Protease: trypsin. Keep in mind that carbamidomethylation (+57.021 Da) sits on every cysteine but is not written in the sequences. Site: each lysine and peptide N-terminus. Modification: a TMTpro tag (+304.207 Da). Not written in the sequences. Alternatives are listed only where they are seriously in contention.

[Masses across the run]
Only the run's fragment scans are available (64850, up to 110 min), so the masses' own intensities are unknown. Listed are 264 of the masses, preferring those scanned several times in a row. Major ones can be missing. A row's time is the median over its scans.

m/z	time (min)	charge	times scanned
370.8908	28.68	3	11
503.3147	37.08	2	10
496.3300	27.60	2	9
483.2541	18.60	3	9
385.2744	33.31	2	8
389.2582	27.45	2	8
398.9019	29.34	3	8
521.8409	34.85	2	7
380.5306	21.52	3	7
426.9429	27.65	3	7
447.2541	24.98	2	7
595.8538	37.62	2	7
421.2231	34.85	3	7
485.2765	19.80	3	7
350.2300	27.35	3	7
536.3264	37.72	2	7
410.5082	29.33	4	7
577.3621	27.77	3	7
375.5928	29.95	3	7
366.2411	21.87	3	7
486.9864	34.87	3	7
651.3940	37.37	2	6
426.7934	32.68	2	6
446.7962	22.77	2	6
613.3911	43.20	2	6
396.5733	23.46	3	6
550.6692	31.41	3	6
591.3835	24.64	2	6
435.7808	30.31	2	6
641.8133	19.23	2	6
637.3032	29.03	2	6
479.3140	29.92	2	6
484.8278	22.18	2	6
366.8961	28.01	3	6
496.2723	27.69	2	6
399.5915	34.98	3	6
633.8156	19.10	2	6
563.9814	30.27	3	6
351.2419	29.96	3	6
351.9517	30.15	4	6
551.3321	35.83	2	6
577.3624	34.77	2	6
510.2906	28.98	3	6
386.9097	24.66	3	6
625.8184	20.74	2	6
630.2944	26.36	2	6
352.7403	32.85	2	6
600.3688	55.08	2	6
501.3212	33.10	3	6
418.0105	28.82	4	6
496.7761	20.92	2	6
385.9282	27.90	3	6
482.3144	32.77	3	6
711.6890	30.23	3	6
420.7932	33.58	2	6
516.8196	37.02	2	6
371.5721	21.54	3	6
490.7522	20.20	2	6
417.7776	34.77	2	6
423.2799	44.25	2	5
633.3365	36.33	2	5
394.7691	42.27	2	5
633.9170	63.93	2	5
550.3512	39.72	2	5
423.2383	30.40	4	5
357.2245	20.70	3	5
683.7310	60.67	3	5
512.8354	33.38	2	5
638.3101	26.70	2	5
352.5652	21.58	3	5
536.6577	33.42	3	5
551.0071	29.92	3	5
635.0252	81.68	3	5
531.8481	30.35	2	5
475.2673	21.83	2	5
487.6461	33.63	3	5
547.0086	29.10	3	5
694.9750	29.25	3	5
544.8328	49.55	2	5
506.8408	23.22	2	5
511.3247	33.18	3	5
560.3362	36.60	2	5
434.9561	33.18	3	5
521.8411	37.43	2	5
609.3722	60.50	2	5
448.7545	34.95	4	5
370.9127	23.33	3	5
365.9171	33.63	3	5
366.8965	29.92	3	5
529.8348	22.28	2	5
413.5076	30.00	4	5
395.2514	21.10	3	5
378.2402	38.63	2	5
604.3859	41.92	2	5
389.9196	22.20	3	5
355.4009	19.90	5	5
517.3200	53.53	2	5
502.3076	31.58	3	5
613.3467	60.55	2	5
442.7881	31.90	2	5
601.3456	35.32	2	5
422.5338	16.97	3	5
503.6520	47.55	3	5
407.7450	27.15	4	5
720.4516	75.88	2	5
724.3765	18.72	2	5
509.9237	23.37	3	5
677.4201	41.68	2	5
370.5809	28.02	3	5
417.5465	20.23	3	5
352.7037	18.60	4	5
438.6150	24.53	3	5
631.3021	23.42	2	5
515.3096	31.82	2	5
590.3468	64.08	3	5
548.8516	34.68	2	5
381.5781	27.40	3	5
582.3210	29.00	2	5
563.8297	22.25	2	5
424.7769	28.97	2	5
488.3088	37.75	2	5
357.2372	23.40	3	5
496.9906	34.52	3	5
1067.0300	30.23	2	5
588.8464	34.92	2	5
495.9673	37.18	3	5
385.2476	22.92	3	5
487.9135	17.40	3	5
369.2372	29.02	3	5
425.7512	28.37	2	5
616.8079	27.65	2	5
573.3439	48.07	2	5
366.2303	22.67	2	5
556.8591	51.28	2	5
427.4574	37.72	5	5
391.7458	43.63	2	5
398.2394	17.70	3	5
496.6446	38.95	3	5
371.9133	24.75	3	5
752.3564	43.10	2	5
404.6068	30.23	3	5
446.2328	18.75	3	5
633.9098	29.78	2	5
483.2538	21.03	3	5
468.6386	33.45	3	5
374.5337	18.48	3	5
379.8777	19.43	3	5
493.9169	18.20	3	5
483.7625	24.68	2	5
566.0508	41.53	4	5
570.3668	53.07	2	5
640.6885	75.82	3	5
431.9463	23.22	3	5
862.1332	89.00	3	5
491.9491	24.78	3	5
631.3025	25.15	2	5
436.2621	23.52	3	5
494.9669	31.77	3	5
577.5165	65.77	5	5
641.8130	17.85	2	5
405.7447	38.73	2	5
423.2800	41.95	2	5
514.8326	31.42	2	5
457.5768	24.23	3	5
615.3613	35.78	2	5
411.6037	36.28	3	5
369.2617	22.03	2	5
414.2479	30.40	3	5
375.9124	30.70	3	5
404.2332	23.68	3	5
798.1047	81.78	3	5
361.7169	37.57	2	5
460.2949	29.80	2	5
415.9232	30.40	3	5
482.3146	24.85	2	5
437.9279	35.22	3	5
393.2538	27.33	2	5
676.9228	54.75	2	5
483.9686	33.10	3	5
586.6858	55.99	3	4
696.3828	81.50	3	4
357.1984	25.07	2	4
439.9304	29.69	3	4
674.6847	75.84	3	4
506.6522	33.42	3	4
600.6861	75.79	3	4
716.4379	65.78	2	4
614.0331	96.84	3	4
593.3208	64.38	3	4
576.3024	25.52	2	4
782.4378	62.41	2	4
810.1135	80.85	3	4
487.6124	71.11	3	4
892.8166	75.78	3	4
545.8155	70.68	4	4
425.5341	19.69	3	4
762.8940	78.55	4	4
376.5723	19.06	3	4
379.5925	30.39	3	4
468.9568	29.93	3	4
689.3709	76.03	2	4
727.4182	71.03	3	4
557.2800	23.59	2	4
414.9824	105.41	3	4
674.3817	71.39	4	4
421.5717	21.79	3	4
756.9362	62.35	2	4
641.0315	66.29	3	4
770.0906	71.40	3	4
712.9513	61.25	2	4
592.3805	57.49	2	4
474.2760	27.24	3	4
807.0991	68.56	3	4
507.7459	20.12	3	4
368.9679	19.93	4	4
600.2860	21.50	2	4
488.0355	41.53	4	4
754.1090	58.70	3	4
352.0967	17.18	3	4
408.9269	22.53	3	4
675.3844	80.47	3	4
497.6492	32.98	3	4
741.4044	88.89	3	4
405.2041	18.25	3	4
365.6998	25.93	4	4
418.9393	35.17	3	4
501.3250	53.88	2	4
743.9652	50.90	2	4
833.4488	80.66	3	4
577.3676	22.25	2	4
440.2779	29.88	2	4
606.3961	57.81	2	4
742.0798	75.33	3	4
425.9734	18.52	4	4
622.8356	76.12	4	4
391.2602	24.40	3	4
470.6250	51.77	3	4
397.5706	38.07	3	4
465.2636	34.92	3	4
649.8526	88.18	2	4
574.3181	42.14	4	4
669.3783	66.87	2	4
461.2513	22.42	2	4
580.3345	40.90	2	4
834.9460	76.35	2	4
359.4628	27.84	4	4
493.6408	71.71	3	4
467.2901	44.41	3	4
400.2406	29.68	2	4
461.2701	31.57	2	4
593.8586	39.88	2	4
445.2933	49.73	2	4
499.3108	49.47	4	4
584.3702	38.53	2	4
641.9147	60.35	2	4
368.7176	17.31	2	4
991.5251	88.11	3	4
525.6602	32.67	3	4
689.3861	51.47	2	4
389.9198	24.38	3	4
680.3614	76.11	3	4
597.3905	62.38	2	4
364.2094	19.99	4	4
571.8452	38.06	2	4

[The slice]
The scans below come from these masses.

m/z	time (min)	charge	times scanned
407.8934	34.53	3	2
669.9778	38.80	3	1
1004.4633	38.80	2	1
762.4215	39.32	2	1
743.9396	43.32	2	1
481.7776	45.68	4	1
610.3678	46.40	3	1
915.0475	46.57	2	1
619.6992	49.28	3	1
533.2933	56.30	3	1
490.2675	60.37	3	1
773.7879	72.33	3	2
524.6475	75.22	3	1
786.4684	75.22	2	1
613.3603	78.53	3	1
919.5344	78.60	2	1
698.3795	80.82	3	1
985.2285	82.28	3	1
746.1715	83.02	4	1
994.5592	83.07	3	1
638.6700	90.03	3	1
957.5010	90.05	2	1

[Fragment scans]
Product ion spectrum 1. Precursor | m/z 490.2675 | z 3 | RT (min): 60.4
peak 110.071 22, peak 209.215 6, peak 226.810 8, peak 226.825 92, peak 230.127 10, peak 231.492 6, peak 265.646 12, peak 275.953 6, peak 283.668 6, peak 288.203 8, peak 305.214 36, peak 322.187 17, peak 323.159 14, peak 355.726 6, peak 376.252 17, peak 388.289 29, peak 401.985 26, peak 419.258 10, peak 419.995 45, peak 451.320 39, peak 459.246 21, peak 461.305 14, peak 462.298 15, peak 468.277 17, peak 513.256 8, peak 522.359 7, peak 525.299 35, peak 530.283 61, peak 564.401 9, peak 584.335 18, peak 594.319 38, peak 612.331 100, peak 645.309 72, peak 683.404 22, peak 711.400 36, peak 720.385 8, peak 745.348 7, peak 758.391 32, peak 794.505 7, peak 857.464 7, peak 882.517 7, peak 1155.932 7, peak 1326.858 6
Explained peaks: 322.19 (y2+) | 459.25 (y3+) | 230.13 (y3++) | 530.28 (y4+) | 265.65 (y4++) | 645.31 (y5+) | 323.16 (y5++) | 758.39 (y6+) | 857.46 (y7+) | 468.28 (b1+) | 525.30 (b2+) | 612.33 (b3+) | 711.40 (b4+) | 513.26 (y4-NH3+) | 594.32 (b3-H2O+) | 584.34 (a3+) | 683.40 (a4+) | 110.07 (immonium H) | 305.21 (intact tag)
Suggested sequence: YGSVLDAHFR
Estimated confidence: 99%

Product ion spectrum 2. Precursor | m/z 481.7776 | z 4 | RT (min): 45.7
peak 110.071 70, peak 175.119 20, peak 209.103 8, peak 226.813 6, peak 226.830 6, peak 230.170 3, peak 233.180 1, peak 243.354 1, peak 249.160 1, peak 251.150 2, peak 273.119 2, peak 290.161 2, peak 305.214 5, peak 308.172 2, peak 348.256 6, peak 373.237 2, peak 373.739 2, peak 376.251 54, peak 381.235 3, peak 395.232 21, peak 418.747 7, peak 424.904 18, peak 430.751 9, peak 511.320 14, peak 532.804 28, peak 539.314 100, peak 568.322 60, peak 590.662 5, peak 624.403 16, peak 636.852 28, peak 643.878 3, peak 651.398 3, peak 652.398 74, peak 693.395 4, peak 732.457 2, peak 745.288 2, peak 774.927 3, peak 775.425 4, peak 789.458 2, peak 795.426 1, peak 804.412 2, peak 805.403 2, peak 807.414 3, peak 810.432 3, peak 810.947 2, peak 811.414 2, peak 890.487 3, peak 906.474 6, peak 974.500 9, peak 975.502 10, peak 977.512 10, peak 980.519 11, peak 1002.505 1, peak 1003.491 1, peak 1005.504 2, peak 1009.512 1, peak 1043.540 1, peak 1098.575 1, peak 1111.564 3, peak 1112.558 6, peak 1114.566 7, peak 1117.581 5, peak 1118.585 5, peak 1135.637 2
Explained peaks: 175.12 (y1+) | 418.75 (y4++) | 532.80 (y6++) | 1135.64 (y7+) | 568.32 (y7++) | 636.85 (y8++) | 424.90 (y8+++) | 693.40 (y9++) | 774.93 (y10++) | 376.25 (b1+) | 539.31 (b2+) | 652.40 (b3+) | 789.46 (b4+) | 395.23 (b4++) | 430.75 (b5++) | 273.12 (y2-NH3+) | 348.26 (a1+) | 511.32 (a2+) | 624.40 (a3+) | 209.10 (internal HA) | 251.15 (internal IH) | 308.17 (internal HAV) | 732.46 (internal AVEK) | 110.07 (immonium H) | 305.21 (intact tag) | 775.43 (y10++ isotope)
Suggested sequence: AYIHAVEKNDR
Estimated confidence: 99%

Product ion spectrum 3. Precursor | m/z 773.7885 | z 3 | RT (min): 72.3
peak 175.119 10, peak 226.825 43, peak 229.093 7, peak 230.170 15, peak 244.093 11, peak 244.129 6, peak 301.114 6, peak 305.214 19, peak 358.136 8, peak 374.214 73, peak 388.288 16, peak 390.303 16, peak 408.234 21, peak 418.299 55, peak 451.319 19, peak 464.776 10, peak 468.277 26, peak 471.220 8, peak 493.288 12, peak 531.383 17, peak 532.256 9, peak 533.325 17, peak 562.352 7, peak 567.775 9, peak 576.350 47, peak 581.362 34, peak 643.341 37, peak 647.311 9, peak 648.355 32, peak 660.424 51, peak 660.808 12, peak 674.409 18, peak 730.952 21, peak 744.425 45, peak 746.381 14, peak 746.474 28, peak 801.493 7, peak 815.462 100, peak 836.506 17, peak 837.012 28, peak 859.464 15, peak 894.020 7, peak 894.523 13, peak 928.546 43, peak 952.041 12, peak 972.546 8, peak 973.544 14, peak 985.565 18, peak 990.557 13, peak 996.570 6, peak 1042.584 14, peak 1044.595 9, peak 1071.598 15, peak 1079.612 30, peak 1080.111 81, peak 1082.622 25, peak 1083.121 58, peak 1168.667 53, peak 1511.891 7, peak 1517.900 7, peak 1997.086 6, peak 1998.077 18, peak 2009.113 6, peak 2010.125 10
Explained peaks: 175.12 (y1+) | 374.21 (y4+) | 647.31 (y7+) | 746.38 (y8+) | 859.46 (y9+) | 972.55 (y10+) | 1168.67 (y12+) | 836.51 (y14++) | 894.02 (y15++) | 418.30 (b1+) | 533.33 (b2+) | 648.36 (b3+) | 576.35 (b5++) | 674.41 (b7++) | 730.95 (b8++) | 390.30 (a1+) | 244.09 (internal DAG) | 305.21 (intact tag) | 837.01 (y14++ isotope) | 894.52 (y15++ isotope)
Suggested sequence: IDDAKPVLIVSADAGAR
Estimated confidence: 99%

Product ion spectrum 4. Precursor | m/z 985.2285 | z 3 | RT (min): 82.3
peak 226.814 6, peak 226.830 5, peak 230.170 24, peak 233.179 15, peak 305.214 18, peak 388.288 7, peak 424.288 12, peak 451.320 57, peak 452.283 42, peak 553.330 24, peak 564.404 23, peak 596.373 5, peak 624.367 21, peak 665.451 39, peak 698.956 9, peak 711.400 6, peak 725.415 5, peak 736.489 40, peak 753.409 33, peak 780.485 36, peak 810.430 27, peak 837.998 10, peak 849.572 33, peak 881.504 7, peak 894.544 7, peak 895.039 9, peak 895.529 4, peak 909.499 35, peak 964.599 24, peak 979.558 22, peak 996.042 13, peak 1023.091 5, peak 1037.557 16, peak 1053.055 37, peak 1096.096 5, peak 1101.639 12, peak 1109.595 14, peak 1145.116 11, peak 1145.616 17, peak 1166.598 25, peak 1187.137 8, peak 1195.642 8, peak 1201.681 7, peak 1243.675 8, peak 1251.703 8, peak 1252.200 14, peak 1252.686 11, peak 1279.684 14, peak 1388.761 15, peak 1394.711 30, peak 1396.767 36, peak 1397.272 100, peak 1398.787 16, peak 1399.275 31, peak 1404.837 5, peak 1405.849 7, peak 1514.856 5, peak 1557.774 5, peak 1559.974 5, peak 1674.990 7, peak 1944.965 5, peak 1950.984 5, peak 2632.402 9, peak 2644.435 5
Explained peaks: 451.32 (y1+) | 564.40 (y2+) | 665.45 (y3+) | 736.49 (y4+) | 849.57 (y5+) | 964.60 (y6+) | 698.96 (y7++) | 1559.97 (y8+) | 780.49 (y8++) | 1674.99 (y9+) | 838.00 (y9++) | 894.54 (y10++) | 1023.09 (y12++) | 1251.70 (y17++) | 452.28 (b1+) | 553.33 (b2+) | 624.37 (b3+) | 753.41 (b4+) | 810.43 (b5+) | 909.50 (b6+) | 1037.56 (b7+) | 1166.60 (b8+) | 1279.68 (b9+) | 1394.71 (b10+) | 1557.77 (b11+) | 1053.06 (b13++) | 1109.60 (b14++) | 1145.12 (b15++) | 1195.64 (b16++) | 1243.68 (b17-NH3++) | 424.29 (a1+) | 596.37 (a3+) | 725.42 (a4+) | 881.50 (a6+) | 979.56 (parent-NH3+++) | 711.40 (internal DYK) | 305.21 (intact tag) | 895.04 (y10++ isotope) | 1145.62 (b15++ isotope) | 1252.20 (y17++ isotope)
Suggested sequence: FTAEGVQEIDYKDIATLK
Estimated confidence: 99%

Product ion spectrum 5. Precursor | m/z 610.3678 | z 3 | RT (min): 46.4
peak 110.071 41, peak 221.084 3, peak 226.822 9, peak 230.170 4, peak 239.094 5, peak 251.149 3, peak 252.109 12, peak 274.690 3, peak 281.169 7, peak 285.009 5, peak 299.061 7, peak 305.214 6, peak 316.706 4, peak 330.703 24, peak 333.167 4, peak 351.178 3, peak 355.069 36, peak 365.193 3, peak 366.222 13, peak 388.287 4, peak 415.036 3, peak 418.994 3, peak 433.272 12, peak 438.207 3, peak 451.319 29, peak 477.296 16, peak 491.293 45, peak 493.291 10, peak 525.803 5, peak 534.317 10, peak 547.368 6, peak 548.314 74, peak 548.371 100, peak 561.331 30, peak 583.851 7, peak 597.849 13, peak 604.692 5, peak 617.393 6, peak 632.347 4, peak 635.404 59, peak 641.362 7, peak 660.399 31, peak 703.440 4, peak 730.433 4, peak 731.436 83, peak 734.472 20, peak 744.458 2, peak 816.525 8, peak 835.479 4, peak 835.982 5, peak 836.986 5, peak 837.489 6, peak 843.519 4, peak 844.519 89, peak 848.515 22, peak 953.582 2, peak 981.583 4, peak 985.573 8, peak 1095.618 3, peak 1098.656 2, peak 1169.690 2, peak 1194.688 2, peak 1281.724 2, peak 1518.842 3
Explained peaks: 451.32 (y1+) | 548.37 (y2+) | 274.69 (y2++) | 635.40 (y3+) | 734.47 (y4+) | 848.52 (y5+) | 985.57 (y6+) | 493.29 (y6++) | 1098.66 (y7+) | 1169.69 (y8+) | 433.27 (b1+) | 561.33 (b2+) | 660.40 (b3+) | 731.44 (b4+) | 844.52 (b5+) | 981.58 (b6+) | 491.29 (b6++) | 1095.62 (b7+) | 548.31 (b7++) | 1194.69 (b8+) | 597.85 (b8++) | 1281.72 (b9+) | 641.36 (b9++) | 617.39 (y3-H2O+) | 703.44 (a4+) | 816.53 (a5+) | 953.58 (a6+) | 604.69 (parent-NH3+++) | 251.15 (internal LH) | 252.11 (internal HN) | 351.18 (internal HNV) | 365.19 (internal LHN) | 438.21 (internal HNVS) | 110.07 (immonium H) | 305.21 (intact tag)
Suggested sequence: QQVALHNVSPK
Estimated confidence: 65%
Also possible: QQVAIHNVSPK 35%
Leucine and isoleucine cannot be told apart here.

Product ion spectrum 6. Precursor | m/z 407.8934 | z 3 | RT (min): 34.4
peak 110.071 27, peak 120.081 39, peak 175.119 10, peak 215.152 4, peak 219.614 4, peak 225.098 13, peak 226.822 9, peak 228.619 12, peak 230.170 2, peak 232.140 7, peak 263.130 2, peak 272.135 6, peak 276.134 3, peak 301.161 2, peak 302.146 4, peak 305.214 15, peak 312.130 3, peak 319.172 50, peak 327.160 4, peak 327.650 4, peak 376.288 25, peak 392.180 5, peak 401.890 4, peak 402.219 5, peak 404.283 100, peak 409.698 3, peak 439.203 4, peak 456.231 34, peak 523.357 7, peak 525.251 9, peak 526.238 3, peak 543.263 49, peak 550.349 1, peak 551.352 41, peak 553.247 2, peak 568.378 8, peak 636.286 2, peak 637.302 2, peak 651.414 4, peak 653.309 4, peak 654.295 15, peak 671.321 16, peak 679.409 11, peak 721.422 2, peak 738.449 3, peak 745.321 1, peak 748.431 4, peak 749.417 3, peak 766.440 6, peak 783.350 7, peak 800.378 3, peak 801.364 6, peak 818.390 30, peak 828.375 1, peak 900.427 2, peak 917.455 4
Explained peaks: 175.12 (y1+) | 232.14 (y2+) | 319.17 (y3+) | 456.23 (y4+) | 228.62 (y4++) | 543.26 (y5+) | 272.14 (y5++) | 671.32 (y6+) | 818.39 (y7+) | 409.70 (y7++) | 404.28 (b1+) | 551.35 (b2+) | 679.41 (b3+) | 766.44 (b4+) | 301.16 (y3-H2O+) | 302.15 (y3-NH3+) | 439.20 (y4-NH3+) | 219.61 (y4-H2O++) | 525.25 (y5-H2O+) | 526.24 (y5-NH3+) | 263.13 (y5-H2O++) | 653.31 (y6-H2O+) | 654.30 (y6-NH3+) | 327.16 (y6-H2O++) | 327.65 (y6-NH3++) | 800.38 (y7-H2O+) | 801.36 (y7-NH3+) | 748.43 (b4-H2O+) | 749.42 (b4-NH3+) | 376.29 (a1+) | 523.36 (a2+) | 651.41 (a3+) | 738.45 (a4+) | 401.89 (parent-H2O+++) | 402.22 (parent-NH3+++) | 225.10 (internal SH) | 276.13 (internal FQ) | 312.13 (internal SHS) | 110.07 (immonium H) | 120.08 (immonium F) | 305.21 (intact tag)
Suggested sequence: VFQSHSGR
Estimated confidence: 99%

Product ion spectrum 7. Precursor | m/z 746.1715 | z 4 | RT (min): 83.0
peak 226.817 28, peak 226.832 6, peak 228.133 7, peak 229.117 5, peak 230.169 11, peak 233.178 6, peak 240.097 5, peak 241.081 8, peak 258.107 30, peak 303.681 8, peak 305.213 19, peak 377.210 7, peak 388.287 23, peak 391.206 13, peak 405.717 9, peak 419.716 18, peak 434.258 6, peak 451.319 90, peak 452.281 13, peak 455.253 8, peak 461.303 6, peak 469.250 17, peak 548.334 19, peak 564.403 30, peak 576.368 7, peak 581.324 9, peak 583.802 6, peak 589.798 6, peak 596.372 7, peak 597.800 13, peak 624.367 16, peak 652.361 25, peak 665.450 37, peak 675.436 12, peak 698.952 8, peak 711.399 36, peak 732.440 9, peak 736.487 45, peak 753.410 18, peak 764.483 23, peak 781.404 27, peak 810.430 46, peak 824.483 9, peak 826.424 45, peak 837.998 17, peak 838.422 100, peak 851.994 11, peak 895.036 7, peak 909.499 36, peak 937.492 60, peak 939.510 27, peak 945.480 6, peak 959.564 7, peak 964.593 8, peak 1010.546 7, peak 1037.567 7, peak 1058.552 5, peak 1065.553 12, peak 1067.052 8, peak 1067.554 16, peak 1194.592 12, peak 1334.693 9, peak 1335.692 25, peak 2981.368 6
Relative to scan 4, the neutral mass is about 27.99 Da heavier. Shared peaks include that scan's b1+, y1+, y2+, y3+, y4+, y6+, y7++ and y9++. Moved by the same mass: scan 4's b2+ to 581.32, b3+ to 652.36, b4+ to 781.40, b5+ to 838.42, b6+ to 937.49.
Explained peaks: 451.32 (y1+) | 564.40 (y2+) | 665.45 (y3+) | 736.49 (y4+) | 964.59 (y6+) | 698.95 (y7++) | 838.00 (y9++) | 452.28 (b1+) | 581.32 (b2+) | 652.36 (b3+) | 781.40 (b4+) | 838.42 (b5+) | 937.49 (b6+) | 1065.55 (b7+) | 1194.59 (b8+) | 1067.05 (b13++) | 624.37 (a3+) | 753.41 (a4+) | 810.43 (a5+) | 909.50 (a6+) | 228.13 (internal VQ) | 229.12 (internal ID) | 240.10 (internal QE-H2O) | 258.11 (internal QE) | 548.33 (internal KD) | 596.37 (internal YK) | 711.40 (internal DYK) | 824.48 (internal IDYK) | 826.42 (internal DYKD) | 305.21 (intact tag) | 1067.55 (b13++ isotope)
Suggested sequence: FT(fo)AEGVQEIDYKDIATLK
Estimated confidence: 90%

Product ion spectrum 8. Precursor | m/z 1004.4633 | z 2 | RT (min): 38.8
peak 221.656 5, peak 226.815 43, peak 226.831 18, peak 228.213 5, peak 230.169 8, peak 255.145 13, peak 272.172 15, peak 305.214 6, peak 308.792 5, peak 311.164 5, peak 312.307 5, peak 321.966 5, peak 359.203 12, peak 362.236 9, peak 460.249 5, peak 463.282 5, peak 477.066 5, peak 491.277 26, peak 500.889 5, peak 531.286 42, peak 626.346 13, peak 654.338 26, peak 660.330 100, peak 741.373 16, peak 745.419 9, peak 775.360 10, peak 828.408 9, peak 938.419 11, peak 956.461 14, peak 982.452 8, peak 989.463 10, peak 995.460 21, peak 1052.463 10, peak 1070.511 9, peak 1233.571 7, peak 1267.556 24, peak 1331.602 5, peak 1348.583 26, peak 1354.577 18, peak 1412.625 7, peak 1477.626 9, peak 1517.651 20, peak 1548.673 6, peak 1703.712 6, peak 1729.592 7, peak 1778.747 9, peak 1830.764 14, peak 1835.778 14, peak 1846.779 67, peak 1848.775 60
Explained peaks: 272.17 (y2+) | 359.20 (y3+) | 460.25 (y4+) | 531.29 (y5+) | 660.33 (y6+) | 775.36 (y7+) | 938.42 (y8+) | 1052.46 (y9+) | 1267.56 (y11+) | 1354.58 (y12+) | 1517.65 (y13+) | 362.24 (b1+) | 491.28 (b2+) | 654.34 (b3+) | 741.37 (b4+) | 828.41 (b5+) | 956.46 (b6+) | 1070.51 (b7+) | 1233.57 (b8+) | 1348.58 (b9+) | 1477.63 (b10+) | 1548.67 (b11+) | 255.15 (y2-NH3+) | 463.28 (a2+) | 626.35 (a3+) | 995.46 (parent-H2O++) | 305.21 (intact tag)
Suggested sequence: GEYSSQNYDEATSPR
Estimated confidence: 99%

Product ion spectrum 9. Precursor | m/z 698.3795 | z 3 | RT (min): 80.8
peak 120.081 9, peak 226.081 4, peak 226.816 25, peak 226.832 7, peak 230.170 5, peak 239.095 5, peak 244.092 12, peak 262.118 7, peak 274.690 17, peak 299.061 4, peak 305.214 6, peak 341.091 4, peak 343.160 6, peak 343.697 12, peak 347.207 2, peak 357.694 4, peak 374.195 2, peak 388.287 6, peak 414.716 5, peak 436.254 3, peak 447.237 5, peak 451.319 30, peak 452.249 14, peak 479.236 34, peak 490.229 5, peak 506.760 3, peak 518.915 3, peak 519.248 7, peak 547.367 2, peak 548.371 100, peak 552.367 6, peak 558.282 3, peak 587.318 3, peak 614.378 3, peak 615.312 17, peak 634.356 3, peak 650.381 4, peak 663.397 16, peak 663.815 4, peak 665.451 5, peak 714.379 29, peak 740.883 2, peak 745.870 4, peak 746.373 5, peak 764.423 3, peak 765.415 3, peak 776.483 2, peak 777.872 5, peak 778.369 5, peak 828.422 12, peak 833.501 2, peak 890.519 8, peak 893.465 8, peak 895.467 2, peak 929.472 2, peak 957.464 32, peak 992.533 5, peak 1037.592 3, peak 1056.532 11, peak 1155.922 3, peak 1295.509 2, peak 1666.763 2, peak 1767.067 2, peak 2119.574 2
Explained peaks: 451.32 (y1+) | 548.37 (y2+) | 274.69 (y2++) | 663.40 (y3+) | 776.48 (y4+) | 833.50 (y5+) | 890.52 (y6+) | 1037.59 (y7+) | 452.25 (b1+) | 615.31 (b2+) | 714.38 (b3+) | 828.42 (b4+) | 957.46 (b5+) | 1056.53 (b6+) | 650.38 (b3-CH4SO+) | 764.42 (b4-CH4SO+) | 893.47 (b5-CH4SO+) | 992.53 (b6-CH4SO+) | 587.32 (a2+) | 929.47 (a5+) | 226.08 (internal NE-H2O) | 244.09 (internal NE) | 262.12 (internal FGG) | 343.16 (internal VNE) | 490.23 (internal NEVF) | 120.08 (immonium F) | 305.21 (intact tag)
Suggested sequence: M(ox)YVNEVFGGLDPK
Estimated confidence: 99%

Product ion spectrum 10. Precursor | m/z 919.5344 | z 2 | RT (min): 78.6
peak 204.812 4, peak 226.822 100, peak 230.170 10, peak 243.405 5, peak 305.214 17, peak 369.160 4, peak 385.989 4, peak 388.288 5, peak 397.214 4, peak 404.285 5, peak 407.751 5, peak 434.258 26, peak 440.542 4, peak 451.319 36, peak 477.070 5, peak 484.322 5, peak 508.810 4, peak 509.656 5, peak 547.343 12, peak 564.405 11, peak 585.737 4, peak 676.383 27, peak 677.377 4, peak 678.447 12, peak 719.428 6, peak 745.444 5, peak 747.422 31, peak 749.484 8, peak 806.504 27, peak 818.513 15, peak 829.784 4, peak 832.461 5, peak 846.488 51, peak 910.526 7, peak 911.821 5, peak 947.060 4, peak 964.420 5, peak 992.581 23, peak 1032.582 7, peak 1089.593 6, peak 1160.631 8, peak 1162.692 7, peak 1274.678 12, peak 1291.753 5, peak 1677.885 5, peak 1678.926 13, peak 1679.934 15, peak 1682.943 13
Explained peaks: 451.32 (y1+) | 564.41 (y2+) | 678.45 (y3+) | 749.48 (y4+) | 806.50 (y5+) | 992.58 (y6+) | 1162.69 (y8+) | 434.26 (b1+) | 547.34 (b2+) | 676.38 (b3+) | 747.42 (b4+) | 846.49 (b5+) | 1032.58 (b6+) | 1089.59 (b7+) | 1160.63 (b8+) | 1274.68 (b9+) | 719.43 (a4+) | 910.53 (parent-H2O++) | 305.21 (intact tag)
Suggested sequence: EIEAVWGANIK
Estimated confidence: 99%

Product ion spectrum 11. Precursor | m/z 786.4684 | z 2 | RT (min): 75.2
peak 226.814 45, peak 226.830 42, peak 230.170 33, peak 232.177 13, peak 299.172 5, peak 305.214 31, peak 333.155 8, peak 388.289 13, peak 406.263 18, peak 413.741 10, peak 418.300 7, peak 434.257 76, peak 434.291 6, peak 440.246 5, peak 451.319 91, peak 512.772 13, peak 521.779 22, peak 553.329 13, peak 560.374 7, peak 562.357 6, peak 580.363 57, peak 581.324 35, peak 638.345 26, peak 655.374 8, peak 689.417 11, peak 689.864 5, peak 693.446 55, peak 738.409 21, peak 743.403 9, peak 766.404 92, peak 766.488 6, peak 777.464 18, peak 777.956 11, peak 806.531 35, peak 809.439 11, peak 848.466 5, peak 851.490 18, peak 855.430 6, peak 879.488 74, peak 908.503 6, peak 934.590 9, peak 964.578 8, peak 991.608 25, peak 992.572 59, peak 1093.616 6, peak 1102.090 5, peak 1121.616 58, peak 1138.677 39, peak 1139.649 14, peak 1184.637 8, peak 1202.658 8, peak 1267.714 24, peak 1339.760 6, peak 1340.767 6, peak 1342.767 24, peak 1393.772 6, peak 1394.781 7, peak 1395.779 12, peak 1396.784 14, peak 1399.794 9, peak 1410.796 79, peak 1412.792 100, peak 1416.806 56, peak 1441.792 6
Explained peaks: 451.32 (y1+) | 580.36 (y2+) | 693.45 (y3+) | 806.53 (y4+) | 934.59 (y5+) | 991.61 (y6+) | 1138.68 (y7+) | 434.26 (b1+) | 581.32 (b2+) | 638.35 (b3+) | 766.40 (b4+) | 879.49 (b5+) | 992.57 (b6+) | 1121.62 (b7+) | 434.29 (y1-NH3+) | 562.36 (y2-H2O+) | 406.26 (a1+) | 553.33 (a2+) | 738.41 (a4+) | 851.49 (a5+) | 964.58 (a6+) | 1093.62 (a7+) | 777.46 (parent-H2O++) | 777.96 (parent-NH3++) | 299.17 (internal GQL) | 333.16 (internal FGQ) | 305.21 (intact tag)
Suggested sequence: EFGQLLEK
Estimated confidence: 99%

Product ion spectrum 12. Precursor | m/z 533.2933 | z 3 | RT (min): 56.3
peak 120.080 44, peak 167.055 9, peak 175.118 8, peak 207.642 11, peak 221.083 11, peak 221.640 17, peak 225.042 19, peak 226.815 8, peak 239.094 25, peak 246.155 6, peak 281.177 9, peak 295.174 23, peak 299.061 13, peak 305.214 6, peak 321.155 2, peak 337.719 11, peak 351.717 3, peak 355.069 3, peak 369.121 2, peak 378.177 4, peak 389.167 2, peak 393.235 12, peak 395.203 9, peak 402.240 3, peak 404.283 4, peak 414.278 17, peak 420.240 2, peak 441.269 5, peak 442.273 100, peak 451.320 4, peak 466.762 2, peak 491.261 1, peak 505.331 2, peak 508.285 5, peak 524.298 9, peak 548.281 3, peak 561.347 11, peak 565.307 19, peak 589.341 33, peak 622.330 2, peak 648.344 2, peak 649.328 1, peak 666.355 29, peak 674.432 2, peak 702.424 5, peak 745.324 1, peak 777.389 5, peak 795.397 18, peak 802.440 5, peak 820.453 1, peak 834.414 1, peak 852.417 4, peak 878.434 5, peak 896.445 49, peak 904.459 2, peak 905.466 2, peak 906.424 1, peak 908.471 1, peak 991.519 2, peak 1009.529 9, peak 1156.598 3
Explained peaks: 175.12 (y1+) | 395.20 (y3+) | 508.29 (y4+) | 565.31 (y5+) | 666.36 (y6+) | 795.40 (y7+) | 896.45 (y8+) | 1009.53 (y9+) | 1156.60 (y10+) | 442.27 (b1+) | 221.64 (b1++) | 589.34 (b2+) | 295.17 (b2++) | 702.42 (b3+) | 351.72 (b3++) | 402.24 (b4++) | 466.76 (b5++) | 321.16 (y2-NH3+) | 378.18 (y3-NH3+) | 491.26 (y4-NH3+) | 548.28 (y5-NH3+) | 648.34 (y6-H2O+) | 649.33 (y6-NH3+) | 777.39 (y7-H2O+) | 878.43 (y8-H2O+) | 991.52 (y9-H2O+) | 393.24 (b4-H2O++) | 414.28 (a1+) | 561.35 (a2+) | 674.43 (a3+) | 389.17 (internal TETG) | 120.08 (immonium F) | 305.21 (intact tag)
Suggested sequence: HFITETGIGYR
Estimated confidence: 99%

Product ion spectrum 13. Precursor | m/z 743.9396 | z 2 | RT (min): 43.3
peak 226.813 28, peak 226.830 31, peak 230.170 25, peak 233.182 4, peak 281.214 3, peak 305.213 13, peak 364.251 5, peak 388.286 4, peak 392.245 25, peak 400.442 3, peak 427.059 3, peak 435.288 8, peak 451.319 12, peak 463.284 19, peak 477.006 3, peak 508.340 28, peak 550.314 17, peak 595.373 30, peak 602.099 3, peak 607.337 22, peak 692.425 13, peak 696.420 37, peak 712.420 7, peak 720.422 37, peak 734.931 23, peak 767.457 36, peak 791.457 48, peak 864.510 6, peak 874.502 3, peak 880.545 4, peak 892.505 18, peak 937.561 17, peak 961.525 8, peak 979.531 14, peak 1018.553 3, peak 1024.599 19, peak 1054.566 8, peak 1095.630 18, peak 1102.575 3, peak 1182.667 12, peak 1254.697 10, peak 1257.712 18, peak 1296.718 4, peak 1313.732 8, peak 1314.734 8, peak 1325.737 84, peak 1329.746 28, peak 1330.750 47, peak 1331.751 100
Explained peaks: 451.32 (y1+) | 508.34 (y2+) | 595.37 (y3+) | 696.42 (y4+) | 767.46 (y5+) | 880.55 (y6+) | 937.56 (y7+) | 1024.60 (y8+) | 1095.63 (y9+) | 392.25 (b1+) | 463.28 (b2+) | 550.31 (b3+) | 607.34 (b4+) | 720.42 (b5+) | 791.46 (b6+) | 892.51 (b7+) | 979.53 (b8+) | 874.50 (b7-H2O+) | 961.53 (b8-H2O+) | 1018.55 (b9-H2O+) | 364.25 (a1+) | 435.29 (a2+) | 692.43 (a5+) | 864.51 (a7+) | 734.93 (parent-H2O++) | 305.21 (intact tag)
Suggested sequence: SASGLATSGK
Estimated confidence: 99%

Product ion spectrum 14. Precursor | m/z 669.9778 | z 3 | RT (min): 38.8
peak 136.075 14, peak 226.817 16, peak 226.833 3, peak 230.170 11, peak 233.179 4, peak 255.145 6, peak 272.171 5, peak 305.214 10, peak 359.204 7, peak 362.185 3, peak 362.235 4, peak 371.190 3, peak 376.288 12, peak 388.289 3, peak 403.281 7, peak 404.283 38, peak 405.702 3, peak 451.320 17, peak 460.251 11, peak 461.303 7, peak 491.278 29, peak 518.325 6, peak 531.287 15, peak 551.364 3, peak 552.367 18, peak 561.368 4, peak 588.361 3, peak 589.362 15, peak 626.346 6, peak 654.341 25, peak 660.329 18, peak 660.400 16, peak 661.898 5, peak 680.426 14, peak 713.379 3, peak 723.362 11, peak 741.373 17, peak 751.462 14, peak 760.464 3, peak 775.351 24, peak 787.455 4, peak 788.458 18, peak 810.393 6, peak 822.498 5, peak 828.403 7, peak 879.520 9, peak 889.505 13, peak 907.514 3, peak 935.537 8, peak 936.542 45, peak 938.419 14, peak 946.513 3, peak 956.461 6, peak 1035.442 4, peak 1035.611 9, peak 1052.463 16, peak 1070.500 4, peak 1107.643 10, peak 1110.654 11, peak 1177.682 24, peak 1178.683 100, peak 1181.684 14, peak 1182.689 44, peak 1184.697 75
Same neutral mass as scan 8, in a different charge state and at about the same time. Recurring here: scan 8's y2+, y3+, y4+, y5+, y6+, y7+, y8+ and y9+.
Explained peaks: 272.17 (y2+) | 359.20 (y3+) | 460.25 (y4+) | 531.29 (y5+) | 660.33 (y6+) | 775.35 (y7+) | 938.42 (y8+) | 1052.46 (y9+) | 362.24 (b1+) | 491.28 (b2+) | 654.34 (b3+) | 741.37 (b4+) | 828.40 (b5+) | 956.46 (b6+) | 1070.50 (b7+) | 255.15 (y2-NH3+) | 1035.44 (y9-NH3+) | 723.36 (b4-H2O+) | 810.39 (b5-H2O+) | 626.35 (a3+) | 713.38 (a4+) | 136.08 (immonium Y) | 305.21 (intact tag)
Suggested sequence: GEYSSQNYDEATSPR
Estimated confidence: 99%
Another precursor seems to contribute: VGGAAQTK (2+), giving 451.32 (y1+) | 461.30 (b2+) | 518.33 (b3+) | 552.37 (y2+) | 589.36 (b4+) | 660.40 (b5+) | 680.43 (y3+) | 751.46 (y4+) | 788.46 (b6+) | 822.50 (y5+) | 879.52 (y6+) | 889.51 (b7+) | 936.54 (y7+)

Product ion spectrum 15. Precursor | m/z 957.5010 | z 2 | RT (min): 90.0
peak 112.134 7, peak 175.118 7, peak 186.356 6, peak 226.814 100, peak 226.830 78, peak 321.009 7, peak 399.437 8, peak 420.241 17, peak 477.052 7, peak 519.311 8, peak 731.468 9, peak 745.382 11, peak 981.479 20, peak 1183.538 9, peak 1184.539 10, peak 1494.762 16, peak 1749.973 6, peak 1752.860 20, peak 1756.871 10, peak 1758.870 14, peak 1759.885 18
Explained peaks: 175.12 (y1+) | 981.48 (y9+) | 1183.54 (y11+) | 1494.76 (y14+) | 420.24 (b1+) | 519.31 (b2+) | 731.47 (b4+) | 1184.54 (y11+ isotope)
Suggested sequence: DVVISDALTFMAGDR
Estimated confidence: 90%

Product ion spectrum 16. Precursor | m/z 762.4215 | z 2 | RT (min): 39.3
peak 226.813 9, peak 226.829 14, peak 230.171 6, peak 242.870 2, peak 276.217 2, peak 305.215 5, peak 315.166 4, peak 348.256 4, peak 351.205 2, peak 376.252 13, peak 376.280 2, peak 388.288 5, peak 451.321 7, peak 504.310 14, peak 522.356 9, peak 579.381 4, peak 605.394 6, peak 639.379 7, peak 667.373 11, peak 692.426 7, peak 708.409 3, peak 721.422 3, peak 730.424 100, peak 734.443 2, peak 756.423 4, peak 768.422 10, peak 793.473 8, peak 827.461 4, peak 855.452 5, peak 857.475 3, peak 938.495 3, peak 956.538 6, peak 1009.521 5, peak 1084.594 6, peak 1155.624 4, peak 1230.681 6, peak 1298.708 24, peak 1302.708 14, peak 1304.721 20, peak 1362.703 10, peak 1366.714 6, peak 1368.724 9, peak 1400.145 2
Explained peaks: 451.32 (y1+) | 522.36 (y2+) | 756.42 (y4+) | 857.48 (y5+) | 376.25 (b1+) | 504.31 (b2+) | 667.37 (b3+) | 768.42 (b4+) | 855.45 (b5+) | 605.39 (y3-CH4SO+) | 692.43 (y4-CH4SO+) | 793.47 (y5-CH4SO+) | 956.54 (y6-CH4SO+) | 1084.59 (y7-CH4SO+) | 938.50 (b6-CH4SO+) | 1009.52 (b7-CH4SO+) | 348.26 (a1+) | 639.38 (a3+) | 827.46 (a5+) | 730.42 (parent-CH4SO++) | 305.22 (intact tag)
Suggested sequence: AQYTSM(ox)AK
Estimated confidence: 99%

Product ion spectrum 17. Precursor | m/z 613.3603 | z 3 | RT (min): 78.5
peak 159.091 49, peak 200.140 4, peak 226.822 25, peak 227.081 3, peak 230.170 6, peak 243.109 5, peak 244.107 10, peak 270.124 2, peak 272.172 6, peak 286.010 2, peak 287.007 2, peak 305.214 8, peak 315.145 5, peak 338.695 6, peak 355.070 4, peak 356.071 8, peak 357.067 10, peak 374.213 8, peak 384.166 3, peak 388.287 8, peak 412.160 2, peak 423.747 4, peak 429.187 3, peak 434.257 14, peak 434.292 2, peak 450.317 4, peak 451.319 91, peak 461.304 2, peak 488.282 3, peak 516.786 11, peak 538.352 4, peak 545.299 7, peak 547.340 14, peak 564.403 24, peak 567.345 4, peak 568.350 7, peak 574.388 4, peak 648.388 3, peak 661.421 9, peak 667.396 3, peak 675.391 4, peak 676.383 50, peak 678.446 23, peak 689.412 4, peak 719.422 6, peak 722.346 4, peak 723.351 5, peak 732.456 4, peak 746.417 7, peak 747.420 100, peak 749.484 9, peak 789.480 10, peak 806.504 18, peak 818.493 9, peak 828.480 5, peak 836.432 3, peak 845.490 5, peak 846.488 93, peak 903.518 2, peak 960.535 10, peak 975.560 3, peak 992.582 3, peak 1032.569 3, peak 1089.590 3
The same neutral mass as scan 10, in a different charge state and at about the same time. Recurring here: scan 10's b6+, b7+, y1+, y2+, y3+, y4+, y5+ and y6+.
Explained peaks: 451.32 (y1+) | 564.40 (y2+) | 678.45 (y3+) | 749.48 (y4+) | 806.50 (y5+) | 992.58 (y6+) | 434.26 (b1+) | 547.34 (b2+) | 676.38 (b3+) | 747.42 (b4+) | 846.49 (b5+) | 1032.57 (b6+) | 1089.59 (b7+) | 434.29 (y1-NH3+) | 661.42 (y3-NH3+) | 732.46 (y4-NH3+) | 789.48 (y5-NH3+) | 975.56 (y6-NH3+) | 488.28 (y6-NH3++) | 828.48 (b5-H2O+) | 648.39 (a3+) | 719.42 (a4+) | 818.49 (a5+) | 243.11 (internal GAN) | 244.11 (internal WG) | 315.15 (internal WGA) | 429.19 (internal WGAN) | 159.09 (immonium W) | 305.21 (intact tag)
Suggested sequence: EIEAVWGANIK
Estimated confidence: 99%

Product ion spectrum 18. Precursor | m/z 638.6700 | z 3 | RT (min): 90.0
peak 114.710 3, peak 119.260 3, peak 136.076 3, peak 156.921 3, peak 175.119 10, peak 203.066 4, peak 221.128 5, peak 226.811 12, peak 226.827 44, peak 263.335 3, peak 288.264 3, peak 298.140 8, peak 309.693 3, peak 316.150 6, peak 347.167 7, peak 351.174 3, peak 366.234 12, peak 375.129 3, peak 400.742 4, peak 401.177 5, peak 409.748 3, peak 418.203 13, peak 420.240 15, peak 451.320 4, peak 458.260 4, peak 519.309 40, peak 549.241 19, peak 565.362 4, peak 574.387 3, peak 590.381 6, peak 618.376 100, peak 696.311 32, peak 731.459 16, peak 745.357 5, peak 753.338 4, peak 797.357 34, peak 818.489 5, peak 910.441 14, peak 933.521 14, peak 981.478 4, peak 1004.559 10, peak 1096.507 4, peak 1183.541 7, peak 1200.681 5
The same neutral mass as scan 15, at another charge and at about the same time. The peaks in common include scan 15's b1+, b2+, b4+, y1+, y9+ and y11+.
Explained peaks: 175.12 (y1+) | 347.17 (y3+) | 418.20 (y4+) | 549.24 (y5+) | 696.31 (y6+) | 797.36 (y7+) | 910.44 (y8+) | 981.48 (y9+) | 1096.51 (y10+) | 1183.54 (y11+) | 420.24 (b1+) | 519.31 (b2+) | 618.38 (b3+) | 731.46 (b4+) | 818.49 (b5+) | 933.52 (b6+) | 1004.56 (b7+) | 401.18 (y4-NH3+) | 1200.68 (b9-H2O+) | 590.38 (a3+) | 203.07 (internal SD) | 298.14 (internal ISD-H2O) | 316.15 (internal ISD) | 375.13 (internal MAGD)
Suggested sequence: DVVISDALTFMAGDR
Estimated confidence: 99%

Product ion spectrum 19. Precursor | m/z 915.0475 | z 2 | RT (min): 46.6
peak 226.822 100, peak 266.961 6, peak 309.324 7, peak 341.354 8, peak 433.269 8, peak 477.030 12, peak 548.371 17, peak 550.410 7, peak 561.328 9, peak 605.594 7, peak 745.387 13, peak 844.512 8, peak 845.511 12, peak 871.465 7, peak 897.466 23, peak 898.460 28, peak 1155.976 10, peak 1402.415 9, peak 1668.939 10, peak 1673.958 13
Explained peaks: 548.37 (y2+) | 433.27 (b1+) | 561.33 (b2+) | 844.51 (b5+)
Suggested sequence: QQVALHNVSPK
Estimated confidence: 60%
Also possible: QQVAIHNVSPK 30%
Leucine and isoleucine cannot be told apart here.

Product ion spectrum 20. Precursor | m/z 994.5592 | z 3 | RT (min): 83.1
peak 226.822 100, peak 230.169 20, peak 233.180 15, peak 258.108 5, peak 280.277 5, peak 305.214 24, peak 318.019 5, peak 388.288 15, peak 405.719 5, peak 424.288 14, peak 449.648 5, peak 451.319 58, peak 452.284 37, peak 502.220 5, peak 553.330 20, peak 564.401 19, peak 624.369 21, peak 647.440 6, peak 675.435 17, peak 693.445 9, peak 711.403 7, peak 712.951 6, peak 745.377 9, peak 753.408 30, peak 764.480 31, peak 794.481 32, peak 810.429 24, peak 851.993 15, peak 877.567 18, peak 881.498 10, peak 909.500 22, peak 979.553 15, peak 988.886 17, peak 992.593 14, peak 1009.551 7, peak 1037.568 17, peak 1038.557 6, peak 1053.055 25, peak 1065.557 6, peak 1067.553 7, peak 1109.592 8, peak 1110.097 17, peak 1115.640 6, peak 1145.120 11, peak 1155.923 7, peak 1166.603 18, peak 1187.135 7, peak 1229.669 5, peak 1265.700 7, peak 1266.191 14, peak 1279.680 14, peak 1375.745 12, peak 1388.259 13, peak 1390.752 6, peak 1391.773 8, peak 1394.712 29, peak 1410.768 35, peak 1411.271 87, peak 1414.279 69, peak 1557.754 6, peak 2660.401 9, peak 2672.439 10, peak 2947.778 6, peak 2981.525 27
Same neutral mass as scan 7, at another charge and at about the same time. A modification may sit on another residue here, which would move the fragments between the two sites. Recurring here: that scan's b1+, y1+ and y2+.
Explained peaks: 451.32 (y1+) | 564.40 (y2+) | 693.45 (y3+) | 764.48 (y4+) | 877.57 (y5+) | 992.59 (y6+) | 712.95 (y7++) | 794.48 (y8++) | 851.99 (y9++) | 1265.70 (y17++) | 452.28 (b1+) | 553.33 (b2+) | 624.37 (b3+) | 753.41 (b4+) | 810.43 (b5+) | 909.50 (b6+) | 1037.57 (b7+) | 1166.60 (b8+) | 1279.68 (b9+) | 1394.71 (b10+) | 1557.75 (b11+) | 1053.06 (b13++) | 1109.59 (b14++) | 1145.12 (b15++) | 1266.19 (b17++) | 675.44 (y3-H2O+) | 424.29 (a1+) | 881.50 (a6+) | 988.89 (parent-NH3+++) | 258.11 (internal QE) | 711.40 (internal DYK) | 305.21 (intact tag) | 1110.10 (b14++ isotope)
Suggested sequence: FTAEGVQEIDYKDIAT(fo)LK
Estimated confidence: 90%

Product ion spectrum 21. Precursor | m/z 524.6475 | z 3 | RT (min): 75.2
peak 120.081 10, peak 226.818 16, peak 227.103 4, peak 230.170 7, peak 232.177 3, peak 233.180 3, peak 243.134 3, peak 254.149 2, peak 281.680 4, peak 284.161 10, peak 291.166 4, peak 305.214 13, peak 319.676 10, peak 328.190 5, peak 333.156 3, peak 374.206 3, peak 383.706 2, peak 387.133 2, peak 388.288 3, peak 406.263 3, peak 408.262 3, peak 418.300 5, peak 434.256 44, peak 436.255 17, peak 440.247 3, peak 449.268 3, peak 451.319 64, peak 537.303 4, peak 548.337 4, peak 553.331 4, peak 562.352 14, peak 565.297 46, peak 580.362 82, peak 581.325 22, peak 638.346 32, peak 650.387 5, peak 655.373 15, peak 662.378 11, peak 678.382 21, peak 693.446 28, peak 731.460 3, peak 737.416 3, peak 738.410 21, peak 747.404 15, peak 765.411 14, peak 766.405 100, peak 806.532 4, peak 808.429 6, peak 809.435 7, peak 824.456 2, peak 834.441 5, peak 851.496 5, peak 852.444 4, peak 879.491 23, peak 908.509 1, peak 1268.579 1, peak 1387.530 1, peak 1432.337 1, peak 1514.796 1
Same neutral mass as scan 11, in a different charge state and at about the same time. The peaks in common include scan 11's b2+, b3+, b4+, b5+, y1+, y2+, y3+ and y4+.
Explained peaks: 451.32 (y1+) | 580.36 (y2+) | 693.45 (y3+) | 806.53 (y4+) | 434.26 (b1+) | 581.33 (b2+) | 638.35 (b3+) | 766.41 (b4+) | 879.49 (b5+) | 562.35 (y2-H2O+) | 281.68 (y2-H2O++) | 406.26 (a1+) | 553.33 (a2+) | 738.41 (a4+) | 851.50 (a5+) | 243.13 (internal LE) | 333.16 (internal FGQ) | 120.08 (immonium F) | 305.21 (intact tag)
Suggested sequence: EFGQLLEK
Estimated confidence: 99%

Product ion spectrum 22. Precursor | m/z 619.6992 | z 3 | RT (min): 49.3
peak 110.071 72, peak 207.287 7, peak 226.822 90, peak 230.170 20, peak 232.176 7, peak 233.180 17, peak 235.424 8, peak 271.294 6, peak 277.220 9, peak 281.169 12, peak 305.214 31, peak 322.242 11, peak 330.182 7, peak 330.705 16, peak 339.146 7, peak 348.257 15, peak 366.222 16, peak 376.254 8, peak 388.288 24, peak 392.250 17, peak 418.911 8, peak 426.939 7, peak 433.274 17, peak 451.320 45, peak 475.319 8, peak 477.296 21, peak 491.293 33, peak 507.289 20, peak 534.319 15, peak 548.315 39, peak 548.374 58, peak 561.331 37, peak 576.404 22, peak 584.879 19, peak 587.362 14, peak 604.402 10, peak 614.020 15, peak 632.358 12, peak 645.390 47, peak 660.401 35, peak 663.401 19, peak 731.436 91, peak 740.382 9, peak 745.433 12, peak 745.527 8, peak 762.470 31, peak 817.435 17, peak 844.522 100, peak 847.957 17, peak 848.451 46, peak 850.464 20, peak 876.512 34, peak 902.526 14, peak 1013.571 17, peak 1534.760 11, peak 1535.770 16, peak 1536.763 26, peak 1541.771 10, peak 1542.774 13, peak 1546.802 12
Explained peaks: 451.32 (y1+) | 548.37 (y2+) | 663.40 (y3+) | 762.47 (y4+) | 876.51 (y5+) | 1013.57 (y6+) | 507.29 (y6++) | 433.27 (b1+) | 561.33 (b2+) | 660.40 (b3+) | 731.44 (b4+) | 844.52 (b5+) | 491.29 (b6++) | 548.32 (b7++) | 645.39 (y3-H2O+) | 614.02 (parent-NH3+++) | 110.07 (immonium H) | 305.21 (intact tag)
Suggested sequence: QQVALHNVS(fo)PK
Estimated confidence: 80%
Also possible: QQVAIHNVS(fo)PK 10%
Leucine and isoleucine cannot be told apart here.

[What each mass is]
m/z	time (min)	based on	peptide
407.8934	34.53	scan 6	VFQSHSGR
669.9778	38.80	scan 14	GEYSSQNYDEATSPR
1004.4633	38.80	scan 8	GEYSSQNYDEATSPR
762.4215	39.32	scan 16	AQYTSM(ox)AK
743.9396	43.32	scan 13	SASGLATSGK
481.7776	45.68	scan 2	AYIHAVEKNDR
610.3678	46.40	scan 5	QQVALHNVSPK (I or L uncertain)
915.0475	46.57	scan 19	QQVALHNVSPK (I or L uncertain)
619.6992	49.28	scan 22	QQVALHNVS(fo)PK (I or L uncertain)
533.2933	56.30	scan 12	HFITETGIGYR
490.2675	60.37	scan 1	YGSVLDAHFR
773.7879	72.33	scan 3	IDDAKPVLIVSADAGAR
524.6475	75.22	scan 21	EFGQLLEK
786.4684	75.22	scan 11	EFGQLLEK
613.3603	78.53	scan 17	EIEAVWGANIK
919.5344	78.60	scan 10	EIEAVWGANIK
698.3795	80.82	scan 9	M(ox)YVNEVFGGLDPK
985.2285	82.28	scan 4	FTAEGVQEIDYKDIATLK
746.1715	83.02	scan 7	FT(fo)AEGVQEIDYKDIATLK
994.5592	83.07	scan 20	FTAEGVQEIDYKDIAT(fo)LK
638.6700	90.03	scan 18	DVVISDALTFMAGDR
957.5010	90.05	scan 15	DVVISDALTFMAGDR